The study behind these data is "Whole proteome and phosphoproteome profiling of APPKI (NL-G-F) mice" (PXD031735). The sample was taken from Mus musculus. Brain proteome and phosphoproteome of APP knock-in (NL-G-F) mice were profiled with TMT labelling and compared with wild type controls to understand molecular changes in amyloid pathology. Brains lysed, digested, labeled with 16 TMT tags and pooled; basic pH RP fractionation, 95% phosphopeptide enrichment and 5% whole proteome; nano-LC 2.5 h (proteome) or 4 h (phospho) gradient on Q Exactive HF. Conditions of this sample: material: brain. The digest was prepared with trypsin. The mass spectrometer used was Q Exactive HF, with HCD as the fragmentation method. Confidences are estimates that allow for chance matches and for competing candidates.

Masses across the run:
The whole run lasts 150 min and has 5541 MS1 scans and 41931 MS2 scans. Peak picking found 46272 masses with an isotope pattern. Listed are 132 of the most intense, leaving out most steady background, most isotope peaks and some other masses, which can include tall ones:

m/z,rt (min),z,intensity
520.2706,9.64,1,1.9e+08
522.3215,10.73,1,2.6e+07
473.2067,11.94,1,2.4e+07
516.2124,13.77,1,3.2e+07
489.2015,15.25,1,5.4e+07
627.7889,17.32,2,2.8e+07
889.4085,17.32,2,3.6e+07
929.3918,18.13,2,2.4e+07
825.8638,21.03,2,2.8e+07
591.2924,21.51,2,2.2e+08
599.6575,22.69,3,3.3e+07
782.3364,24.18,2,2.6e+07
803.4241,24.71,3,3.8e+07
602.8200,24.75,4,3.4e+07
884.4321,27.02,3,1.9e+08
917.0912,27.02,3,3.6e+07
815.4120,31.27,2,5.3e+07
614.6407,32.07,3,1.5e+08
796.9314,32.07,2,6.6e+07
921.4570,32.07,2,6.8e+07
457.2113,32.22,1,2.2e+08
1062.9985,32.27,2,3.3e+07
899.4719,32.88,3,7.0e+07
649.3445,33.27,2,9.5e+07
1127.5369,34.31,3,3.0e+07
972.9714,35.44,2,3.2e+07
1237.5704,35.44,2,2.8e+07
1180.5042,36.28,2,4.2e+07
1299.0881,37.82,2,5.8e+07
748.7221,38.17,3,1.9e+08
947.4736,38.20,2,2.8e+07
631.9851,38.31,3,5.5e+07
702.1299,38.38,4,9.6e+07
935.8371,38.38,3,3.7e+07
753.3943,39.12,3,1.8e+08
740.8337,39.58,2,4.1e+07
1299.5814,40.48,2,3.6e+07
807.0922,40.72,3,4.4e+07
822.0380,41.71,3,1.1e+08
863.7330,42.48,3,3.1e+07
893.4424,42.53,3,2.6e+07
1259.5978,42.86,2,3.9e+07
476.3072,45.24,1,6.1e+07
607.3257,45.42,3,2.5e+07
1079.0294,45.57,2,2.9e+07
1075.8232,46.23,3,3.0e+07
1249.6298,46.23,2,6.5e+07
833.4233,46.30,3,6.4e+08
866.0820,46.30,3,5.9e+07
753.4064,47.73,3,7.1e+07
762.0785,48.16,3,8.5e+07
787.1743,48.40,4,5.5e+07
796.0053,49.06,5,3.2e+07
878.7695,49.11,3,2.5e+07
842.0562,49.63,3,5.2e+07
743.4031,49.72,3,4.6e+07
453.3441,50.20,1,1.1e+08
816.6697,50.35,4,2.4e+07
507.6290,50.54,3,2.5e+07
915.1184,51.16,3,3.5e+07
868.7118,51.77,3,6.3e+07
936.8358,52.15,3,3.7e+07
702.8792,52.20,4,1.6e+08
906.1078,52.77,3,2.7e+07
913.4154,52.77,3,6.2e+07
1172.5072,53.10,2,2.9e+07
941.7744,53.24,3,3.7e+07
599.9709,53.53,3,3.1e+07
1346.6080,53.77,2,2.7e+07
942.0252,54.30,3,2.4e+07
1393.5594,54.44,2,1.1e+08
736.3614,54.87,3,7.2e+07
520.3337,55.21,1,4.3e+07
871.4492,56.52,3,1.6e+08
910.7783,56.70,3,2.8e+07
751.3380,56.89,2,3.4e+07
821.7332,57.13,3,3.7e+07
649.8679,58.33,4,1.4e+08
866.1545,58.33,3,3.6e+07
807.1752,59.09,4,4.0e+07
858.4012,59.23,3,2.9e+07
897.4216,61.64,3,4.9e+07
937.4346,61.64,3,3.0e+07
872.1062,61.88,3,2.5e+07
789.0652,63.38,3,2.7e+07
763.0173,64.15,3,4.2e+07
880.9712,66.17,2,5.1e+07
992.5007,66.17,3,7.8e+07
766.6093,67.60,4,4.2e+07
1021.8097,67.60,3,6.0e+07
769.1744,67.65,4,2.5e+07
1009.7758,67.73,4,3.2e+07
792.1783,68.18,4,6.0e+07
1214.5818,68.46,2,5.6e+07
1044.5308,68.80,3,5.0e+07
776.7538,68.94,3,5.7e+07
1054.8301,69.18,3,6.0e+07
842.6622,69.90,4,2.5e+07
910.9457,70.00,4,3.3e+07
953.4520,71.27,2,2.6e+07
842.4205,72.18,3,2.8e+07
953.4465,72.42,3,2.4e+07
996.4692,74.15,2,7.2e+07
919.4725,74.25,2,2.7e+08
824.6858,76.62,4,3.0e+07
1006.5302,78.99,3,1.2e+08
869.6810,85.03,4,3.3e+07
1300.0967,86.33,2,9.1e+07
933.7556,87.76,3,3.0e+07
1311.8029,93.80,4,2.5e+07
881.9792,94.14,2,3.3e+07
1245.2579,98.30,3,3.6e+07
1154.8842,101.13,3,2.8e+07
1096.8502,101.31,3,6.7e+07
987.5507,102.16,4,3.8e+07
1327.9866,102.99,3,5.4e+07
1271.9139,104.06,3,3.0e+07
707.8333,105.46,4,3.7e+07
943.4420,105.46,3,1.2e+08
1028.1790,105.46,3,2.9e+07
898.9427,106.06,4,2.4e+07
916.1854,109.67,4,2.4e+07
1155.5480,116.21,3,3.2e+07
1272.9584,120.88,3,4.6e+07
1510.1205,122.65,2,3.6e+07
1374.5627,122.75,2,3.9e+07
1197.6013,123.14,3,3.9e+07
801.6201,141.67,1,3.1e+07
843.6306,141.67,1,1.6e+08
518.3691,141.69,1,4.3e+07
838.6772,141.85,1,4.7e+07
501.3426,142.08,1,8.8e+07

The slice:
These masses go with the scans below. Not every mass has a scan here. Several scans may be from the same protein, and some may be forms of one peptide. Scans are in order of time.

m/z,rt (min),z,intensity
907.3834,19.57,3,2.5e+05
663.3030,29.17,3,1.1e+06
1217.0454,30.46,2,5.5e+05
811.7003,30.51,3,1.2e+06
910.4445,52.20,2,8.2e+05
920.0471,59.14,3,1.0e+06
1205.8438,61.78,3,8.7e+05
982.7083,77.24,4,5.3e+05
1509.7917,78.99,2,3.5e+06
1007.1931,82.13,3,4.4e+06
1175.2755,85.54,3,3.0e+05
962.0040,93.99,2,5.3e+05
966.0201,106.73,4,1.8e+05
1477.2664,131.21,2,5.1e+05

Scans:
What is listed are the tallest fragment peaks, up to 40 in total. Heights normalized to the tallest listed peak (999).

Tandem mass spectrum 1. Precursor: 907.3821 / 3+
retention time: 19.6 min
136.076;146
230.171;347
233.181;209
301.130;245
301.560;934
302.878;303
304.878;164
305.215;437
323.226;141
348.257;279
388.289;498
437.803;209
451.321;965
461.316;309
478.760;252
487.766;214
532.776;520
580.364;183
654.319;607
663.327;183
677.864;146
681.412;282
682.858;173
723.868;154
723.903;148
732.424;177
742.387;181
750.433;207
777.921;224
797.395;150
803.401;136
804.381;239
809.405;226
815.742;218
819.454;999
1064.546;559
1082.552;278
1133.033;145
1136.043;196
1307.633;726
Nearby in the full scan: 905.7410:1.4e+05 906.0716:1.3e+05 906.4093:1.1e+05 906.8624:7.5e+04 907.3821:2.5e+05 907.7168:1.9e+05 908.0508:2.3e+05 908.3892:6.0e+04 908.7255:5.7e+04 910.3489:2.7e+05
Shortlist:
1) [+304.2071]-RQQYS[+79.9663]DQDYHS[+79.9663]S[+79.9663]TEK[+304.2071]: medium
2) [+304.2071]-RQQYS[+79.9663]DQDY[+79.9663]HSS[+79.9663]TEK[+304.2071]: very low
Same sequence; the site is what is uncertain.
Protein: Tight junction protein 2 (Tjp2, Q9Z0U1)
Peak labels (top candidate): 136.076 imm. Y, 305.215 intact tag, 451.321 y1, 461.316 b1, 532.776 b6-H3PO4++, 580.364 y2, 654.319 b8-H3PO4++, 681.412 y3, 750.433 y4-H3PO4, 804.381 b10-H3PO4++, 1064.546 b6-H3PO4, 1307.633 b8-H3PO4

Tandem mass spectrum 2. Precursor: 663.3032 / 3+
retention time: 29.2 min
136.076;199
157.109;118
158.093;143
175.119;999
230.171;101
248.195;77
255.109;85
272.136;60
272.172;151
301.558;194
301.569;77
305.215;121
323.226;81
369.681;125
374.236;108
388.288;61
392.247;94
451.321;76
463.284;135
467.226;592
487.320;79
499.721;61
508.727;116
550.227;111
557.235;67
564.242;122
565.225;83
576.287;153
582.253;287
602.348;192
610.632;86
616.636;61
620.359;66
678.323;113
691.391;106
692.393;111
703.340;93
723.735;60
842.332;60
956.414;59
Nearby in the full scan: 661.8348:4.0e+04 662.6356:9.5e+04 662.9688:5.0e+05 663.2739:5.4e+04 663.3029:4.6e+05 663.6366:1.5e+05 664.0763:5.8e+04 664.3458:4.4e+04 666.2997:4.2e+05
Shortlist:
1) [+304.2071]-S[+79.9663]IDRDYDRDYER as its M+1 isotope: fairly high
Protein: Tight junction protein 2 (Tjp2, Q9Z0U1)
Peak labels: 136.076 imm. Y, 157.109 y1-H2O, 158.093 y1-NH3, 175.119 y1, 272.136 int. DR, 305.215 intact tag, 369.681 y5++, 467.226 y3, 487.320 b2-H3PO4, 499.721 y7-H2O++, 508.727 y7++, 550.227 int. DRDY, 557.235 y8-H2O++, 564.242 y4-H2O, 565.225 y4-NH3, 576.287 b7-H3PO4++, 582.253 y4, 602.348 b3-H3PO4

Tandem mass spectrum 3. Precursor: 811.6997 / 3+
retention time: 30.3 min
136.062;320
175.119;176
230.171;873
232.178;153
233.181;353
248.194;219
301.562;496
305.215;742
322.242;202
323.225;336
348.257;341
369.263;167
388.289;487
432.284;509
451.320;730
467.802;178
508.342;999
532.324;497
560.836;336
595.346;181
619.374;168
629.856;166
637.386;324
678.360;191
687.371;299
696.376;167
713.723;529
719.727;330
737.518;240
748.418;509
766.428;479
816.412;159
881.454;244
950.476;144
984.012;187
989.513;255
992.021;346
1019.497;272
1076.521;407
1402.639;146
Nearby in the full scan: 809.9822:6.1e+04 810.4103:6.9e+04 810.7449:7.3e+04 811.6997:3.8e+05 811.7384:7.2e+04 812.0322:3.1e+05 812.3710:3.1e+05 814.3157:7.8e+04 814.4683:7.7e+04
Shortlist:
1) [+304.2071]-K[+304.2071]GS[+79.9663]AEGS[+79.9663]S[+79.9663]DEEGK[+304.2071]: high
Protein: Hepatoma-derived growth factor (Hdgf, P51859)
Peak labels: 305.215 intact tag, 369.263 b1++, 432.284 b3-H3PO4++, 451.320 y1, 467.802 b4-H3PO4++, 508.342 y2, 532.324 b5-H3PO4++, 560.836 b6-H3PO4++, 619.374 y3-H2O, 637.386 y3, 737.518 b1, 748.418 y4-H2O, 766.428 y4, 881.454 y5, 950.476 y6-H3PO4

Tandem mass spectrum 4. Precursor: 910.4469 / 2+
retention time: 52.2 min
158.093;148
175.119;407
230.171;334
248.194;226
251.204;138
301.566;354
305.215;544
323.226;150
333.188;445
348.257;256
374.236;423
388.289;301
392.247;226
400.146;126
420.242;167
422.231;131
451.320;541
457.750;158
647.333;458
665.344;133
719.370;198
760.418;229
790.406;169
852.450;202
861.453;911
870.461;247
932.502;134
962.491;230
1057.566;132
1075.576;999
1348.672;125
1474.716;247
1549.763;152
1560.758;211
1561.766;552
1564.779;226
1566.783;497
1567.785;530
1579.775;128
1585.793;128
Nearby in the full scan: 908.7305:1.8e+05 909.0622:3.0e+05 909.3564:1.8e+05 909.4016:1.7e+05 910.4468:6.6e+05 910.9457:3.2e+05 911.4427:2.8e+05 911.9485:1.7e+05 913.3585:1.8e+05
Shortlist:
1) [+304.2071]-S[+79.9663]TGDITAAGVTEASR: fairly high
Protein: Tight junction protein 2 (Tjp2, Q9Z0U1)
Peak labels: 158.093 y1-NH3, 175.119 y1, 305.215 intact tag, 333.188 y3, 647.333 b4-H3PO4, 719.370 y7, 760.418 b5-H3PO4, 790.406 y8, 932.502 b7-H3PO4, 962.491 y10, 1057.566 y11-H2O, 1075.576 y11, 1348.672 y14

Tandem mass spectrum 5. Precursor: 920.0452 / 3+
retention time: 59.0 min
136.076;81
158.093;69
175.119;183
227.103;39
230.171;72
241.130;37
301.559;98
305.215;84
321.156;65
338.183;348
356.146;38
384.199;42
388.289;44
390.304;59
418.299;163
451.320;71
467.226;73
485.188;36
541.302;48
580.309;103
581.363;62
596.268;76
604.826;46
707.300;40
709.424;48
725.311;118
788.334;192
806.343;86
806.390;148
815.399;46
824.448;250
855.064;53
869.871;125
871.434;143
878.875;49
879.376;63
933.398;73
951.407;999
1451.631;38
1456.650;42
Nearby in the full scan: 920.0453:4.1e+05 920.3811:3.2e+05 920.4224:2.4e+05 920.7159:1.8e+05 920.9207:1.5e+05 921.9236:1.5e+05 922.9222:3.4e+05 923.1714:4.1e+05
Shortlist:
1) [+304.2071]-LYQDTRGSY[+79.9663]GS[+79.9663]DPEEEEYR: very low
2) [+304.2071]-LYQDTRGS[+79.9663]YGS[+79.9663]DPEEEEYR: very low
3) [+304.2071]-LYQDTRGS[+79.9663]Y[+79.9663]GSDPEEEEYR: very low
Same sequence; the site is what is uncertain.
Protein: Tight junction protein 2 (Tjp2, Q9Z0U1)
Peak labels (top candidate): 136.076 imm. Y, 158.093 y1-NH3, 175.119 y1, 227.103 int. PE, 305.215 intact tag, 321.156 y2-NH3, 338.183 y2, 356.146 int. PEE, 390.304 a1, 418.299 b1, 467.226 y3, 485.188 int. PEEE, 541.302 b6++, 581.363 b2, 596.268 y4, 707.300 y5-H2O, 709.424 b3, 725.311 y5, 824.448 b4, 933.398 y7-H2O, 951.407 y7

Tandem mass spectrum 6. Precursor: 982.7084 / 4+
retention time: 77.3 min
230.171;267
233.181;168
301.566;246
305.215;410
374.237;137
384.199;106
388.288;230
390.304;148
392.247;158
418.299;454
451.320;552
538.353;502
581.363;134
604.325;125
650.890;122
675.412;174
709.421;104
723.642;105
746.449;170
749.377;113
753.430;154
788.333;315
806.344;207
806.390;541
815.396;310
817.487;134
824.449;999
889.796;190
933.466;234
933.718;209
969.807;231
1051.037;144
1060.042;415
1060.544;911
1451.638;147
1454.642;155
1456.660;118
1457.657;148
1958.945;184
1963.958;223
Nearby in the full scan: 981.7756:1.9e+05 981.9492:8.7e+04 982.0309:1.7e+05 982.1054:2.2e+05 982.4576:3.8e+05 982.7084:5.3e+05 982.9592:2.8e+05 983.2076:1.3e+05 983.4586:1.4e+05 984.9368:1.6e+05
Shortlist:
1) [+304.2071]-LYQDTRGS[+79.9663]YGS[+79.9663]DPEEEEYRQQLAAHSK[+304.2071] as its M+2 isotope: very low
2) [+304.2071]-LYQDTRGS[+79.9663]Y[+79.9663]GSDPEEEEYRQQLAAHSK[+304.2071] as its M+2 isotope: very low
3) [+304.2071]-LYQDT[+79.9663]RGSYGS[+79.9663]DPEEEEYRQQLAAHSK[+304.2071] as its M+2 isotope: very low
4) [+304.2071]-LYQDT[+79.9663]RGSY[+79.9663]GSDPEEEEYRQQLAAHSK[+304.2071] as its M+2 isotope: very low
Same sequence; the site is what is uncertain.
Protein: Tight junction protein 2 (Tjp2, Q9Z0U1), if the peptide is right
Peak labels (top candidate): 305.215 intact tag, 390.304 a1, 418.299 b1, 451.320 y1, 538.353 y2, 581.363 b2, 604.325 b8-H3PO4++, 675.412 y3, 709.421 b3, 746.449 y4, 753.430 y10++, 817.487 y5, 824.449 b4, 1051.037 y15-H2O++, 1060.042 y15++, 1060.544 y15++ 13C

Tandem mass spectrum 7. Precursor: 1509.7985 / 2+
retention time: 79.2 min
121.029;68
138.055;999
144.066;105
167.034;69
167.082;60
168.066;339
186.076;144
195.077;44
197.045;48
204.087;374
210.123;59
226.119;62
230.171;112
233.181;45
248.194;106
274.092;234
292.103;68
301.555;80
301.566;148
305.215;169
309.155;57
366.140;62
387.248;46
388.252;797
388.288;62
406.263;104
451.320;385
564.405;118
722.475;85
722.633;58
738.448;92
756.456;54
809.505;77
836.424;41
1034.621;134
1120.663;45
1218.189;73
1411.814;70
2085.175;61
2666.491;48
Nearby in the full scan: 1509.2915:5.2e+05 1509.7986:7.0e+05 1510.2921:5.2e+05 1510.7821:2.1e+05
Shortlist:
1) [+304.2071]-T[+79.9663]PALSPQRPLTT[+79.9663]QQPQSGTLK[+304.2071] as its M+1 isotope: low
2) [+304.2071]-T[+79.9663]PALSPQRPLT[+79.9663]TQQPQSGTLK[+304.2071] as its M+1 isotope: very low
3) [+304.2071]-T[+79.9663]PALS[+79.9663]PQRPLTTQQPQSGTLK[+304.2071] as its M+1 isotope: very low
4) [+304.2071]-TPALS[+79.9663]PQRPLTT[+79.9663]QQPQSGTLK[+304.2071] as its M+1 isotope: very low
Same sequence; the site is what is uncertain.
Protein: Synapsin-2 (Syn2, Q64332)
Peak labels (top candidate): 305.215 intact tag, 451.320 y1, 564.405 y2, 722.475 y4, 756.456 b5-H3PO4, 809.505 y5, 836.424 b5-H2O, 1034.621 y7

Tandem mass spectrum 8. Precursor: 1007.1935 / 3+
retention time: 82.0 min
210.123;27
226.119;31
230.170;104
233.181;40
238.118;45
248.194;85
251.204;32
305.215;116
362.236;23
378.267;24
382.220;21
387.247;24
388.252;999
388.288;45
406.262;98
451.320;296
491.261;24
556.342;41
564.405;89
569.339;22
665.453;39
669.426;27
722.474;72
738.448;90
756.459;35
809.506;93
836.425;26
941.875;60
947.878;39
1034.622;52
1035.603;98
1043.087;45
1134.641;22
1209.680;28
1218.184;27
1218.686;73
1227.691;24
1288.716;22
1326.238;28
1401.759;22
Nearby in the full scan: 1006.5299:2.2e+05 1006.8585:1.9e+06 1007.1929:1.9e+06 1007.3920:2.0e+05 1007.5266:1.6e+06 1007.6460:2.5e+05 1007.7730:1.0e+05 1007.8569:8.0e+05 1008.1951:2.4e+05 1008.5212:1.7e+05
Shortlist:
1) [+304.2071]-T[+79.9663]PALSPQRPLTT[+79.9663]QQPQSGTLK[+304.2071] as its M+2 isotope: low
2) [+304.2071]-T[+79.9663]PALSPQRPLT[+79.9663]TQQPQSGTLK[+304.2071] as its M+2 isotope: low
Same sequence; the site is what is uncertain.
Protein: Synapsin-2 (Syn2, Q64332)
Peak labels (top candidate): 305.215 intact tag, 382.220 int. PQR, 451.320 y1, 556.342 b3-H3PO4, 564.405 y2, 569.339 b8-H3PO4++, 665.453 y3, 669.426 b4-H3PO4, 722.474 y4, 756.459 b5-H3PO4, 809.506 y5, 836.425 b5-H2O, 1034.622 y7

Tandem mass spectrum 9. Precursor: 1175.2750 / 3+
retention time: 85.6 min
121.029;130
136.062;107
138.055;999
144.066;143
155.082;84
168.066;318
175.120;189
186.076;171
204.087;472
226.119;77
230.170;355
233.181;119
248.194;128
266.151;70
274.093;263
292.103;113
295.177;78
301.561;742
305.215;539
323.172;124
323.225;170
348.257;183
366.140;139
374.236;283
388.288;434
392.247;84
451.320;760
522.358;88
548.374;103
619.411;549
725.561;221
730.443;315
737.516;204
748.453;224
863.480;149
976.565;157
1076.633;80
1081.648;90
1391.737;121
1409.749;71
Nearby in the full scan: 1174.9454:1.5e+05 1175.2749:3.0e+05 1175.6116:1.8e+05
Shortlist:
1) [+304.2071]-K[+304.2071]GSAEGS[+79.9663]S[+79.9663]DEEGK[+304.2071]LVIDEPAK[+304.2071] as its M+1 isotope: medium
2) [+304.2071]-K[+304.2071]GS[+79.9663]AEGSS[+79.9663]DEEGK[+304.2071]LVIDEPAK[+304.2071] as its M+1 isotope: very low
3) [+304.2071]-K[+304.2071]GS[+79.9663]AEGS[+79.9663]SDEEGK[+304.2071]LVIDEPAK[+304.2071] as its M+1 isotope: very low
Same sequence; the site is what is uncertain.
Protein: Hepatoma-derived growth factor (Hdgf, P51859)
Peak labels (top candidate): 305.215 intact tag, 451.320 y1, 522.358 y2, 619.411 y3, 730.443 y4-H2O, 737.516 b1, 748.453 y4, 863.480 y5, 976.565 y6, 1081.648 b5

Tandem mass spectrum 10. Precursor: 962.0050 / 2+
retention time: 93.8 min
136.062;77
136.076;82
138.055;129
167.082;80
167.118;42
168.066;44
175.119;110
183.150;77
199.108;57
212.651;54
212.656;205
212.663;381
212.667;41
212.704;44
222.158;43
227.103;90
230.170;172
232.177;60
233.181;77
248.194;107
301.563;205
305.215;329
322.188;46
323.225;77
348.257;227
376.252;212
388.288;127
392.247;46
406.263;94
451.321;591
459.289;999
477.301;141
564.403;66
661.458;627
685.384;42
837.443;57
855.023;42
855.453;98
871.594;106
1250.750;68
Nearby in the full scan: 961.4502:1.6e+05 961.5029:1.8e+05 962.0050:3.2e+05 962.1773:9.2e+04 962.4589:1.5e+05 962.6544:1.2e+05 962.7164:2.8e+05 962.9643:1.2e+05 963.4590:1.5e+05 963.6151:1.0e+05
Shortlist:
1) [+304.2071]-AT[+79.9663]PETS[+79.9663]PLPLK[+304.2071] as its M+1 isotope: low
2) [+304.2071]-ATPET[+79.9663]S[+79.9663]PLPLK[+304.2071] as its M+1 isotope: very low
3) [+304.2071]-AT[+79.9663]PET[+79.9663]SPLPLK[+304.2071] as its M+1 isotope: very low
Same sequence; the site is what is uncertain.
Protein: GRB2-associated and regulator of MAPK protein (Garem1, Q3UFT3), if the peptide is right
Peak labels (top candidate): 199.108 int. PE-CO, 227.103 int. PE, 305.215 intact tag, 348.257 a1, 376.252 b1, 451.321 y1, 459.289 b2-H3PO4, 564.403 y2, 661.458 y3, 685.384 b4-H3PO4, 871.594 y5

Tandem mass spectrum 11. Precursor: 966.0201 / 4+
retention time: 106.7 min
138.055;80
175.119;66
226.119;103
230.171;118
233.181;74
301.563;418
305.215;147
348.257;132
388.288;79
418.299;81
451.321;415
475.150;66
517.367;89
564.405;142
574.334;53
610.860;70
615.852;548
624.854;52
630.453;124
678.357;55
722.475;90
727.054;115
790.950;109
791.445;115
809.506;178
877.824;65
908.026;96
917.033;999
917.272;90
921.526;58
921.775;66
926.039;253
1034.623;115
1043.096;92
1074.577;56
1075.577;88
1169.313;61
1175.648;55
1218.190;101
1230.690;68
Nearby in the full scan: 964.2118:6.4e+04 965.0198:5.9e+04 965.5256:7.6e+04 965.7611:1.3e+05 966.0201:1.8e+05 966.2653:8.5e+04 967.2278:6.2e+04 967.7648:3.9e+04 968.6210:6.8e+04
Shortlist:
1) [+304.2071]-MNQLLSRT[+79.9663]PALS[+79.9663]PQRPLTTQQPQSGTLK[+304.2071] as its M+1 isotope: low
2) [+304.2071]-MNQLLSRT[+79.9663]PALSPQRPLT[+79.9663]TQQPQSGTLK[+304.2071] as its M+1 isotope: very low
3) [+304.2071]-MNQLLSRT[+79.9663]PALSPQRPLTT[+79.9663]QQPQSGTLK[+304.2071] as its M+1 isotope: very low
Same sequence; the site is what is uncertain.
Protein: Synapsin-2 (Syn2, Q64332), if the peptide is right
Peak labels (top candidate): 305.215 intact tag, 451.321 y1, 564.405 y2, 574.334 b7++, 615.852 b8-H3PO4++, 678.357 b3, 722.475 y4, 791.445 b4, 809.506 y5, 921.526 y14-NH3++, 1034.623 y7, 1230.690 b8-H3PO4

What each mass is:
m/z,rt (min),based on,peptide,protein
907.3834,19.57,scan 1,[+304.2071]-RQQYS[+79.9663]DQDYHS[+79.9663]S[+79.9663]TEK[+304.2071] (site uncertain),Tjp2
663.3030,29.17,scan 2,[+304.2071]-S[+79.9663]IDRDYDRDYER as its M+1 isotope,Tjp2
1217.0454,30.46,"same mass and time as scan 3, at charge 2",[+304.2071]-K[+304.2071]GS[+79.9663]AEGS[+79.9663]S[+79.9663]DEEGK[+304.2071],Hdgf
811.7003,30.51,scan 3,[+304.2071]-K[+304.2071]GS[+79.9663]AEGS[+79.9663]S[+79.9663]DEEGK[+304.2071],Hdgf
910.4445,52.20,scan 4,[+304.2071]-S[+79.9663]TGDITAAGVTEASR,Tjp2
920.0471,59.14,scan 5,[+304.2071]-LYQDTRGSY[+79.9663]GS[+79.9663]DPEEEEYR (site uncertain),Tjp2
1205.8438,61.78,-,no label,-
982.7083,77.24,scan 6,[+304.2071]-LYQDTRGS[+79.9663]YGS[+79.9663]DPEEEEYRQQLAAHSK[+304.2071] as its M+2 isotope (only a guess),"Tjp2, if the peptide is right"
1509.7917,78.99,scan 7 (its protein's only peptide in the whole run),[+304.2071]-T[+79.9663]PALSPQRPLTT[+79.9663]QQPQSGTLK[+304.2071] as its M+1 isotope (site uncertain),Syn2 (rests on one peptide)
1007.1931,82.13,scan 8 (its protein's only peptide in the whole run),[+304.2071]-T[+79.9663]PALSPQRPLTT[+79.9663]QQPQSGTLK[+304.2071] as its M+2 isotope (site uncertain),Syn2 (rests on one peptide)
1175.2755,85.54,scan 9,[+304.2071]-K[+304.2071]GSAEGS[+79.9663]S[+79.9663]DEEGK[+304.2071]LVIDEPAK[+304.2071] as its M+1 isotope (site uncertain),Hdgf
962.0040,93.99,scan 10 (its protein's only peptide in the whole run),[+304.2071]-AT[+79.9663]PETS[+79.9663]PLPLK[+304.2071] as its M+1 isotope (only a guess),"Garem1, if the peptide is right (rests on one peptide)"
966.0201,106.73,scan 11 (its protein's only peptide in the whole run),[+304.2071]-MNQLLSRT[+79.9663]PALS[+79.9663]PQRPLTTQQPQSGTLK[+304.2071] as its M+1 isotope (uncertain),"Syn2, if the peptide is right (rests on one peptide)"
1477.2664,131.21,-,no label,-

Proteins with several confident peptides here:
- Scans 1, 2, 4 and 5: 4 peptides of Tight junction protein 2 (Tjp2, Q9Z0U1). These scans cover residues 213-224, 400-414, 441-455 and 1126-1144 of its 1167 residues. Scan 6 may belong here too.
- Scans 3 and 9: 2 peptides of Hepatoma-derived growth factor (Hdgf, P51859). These scans cover residues 126-146 of its 237 residues.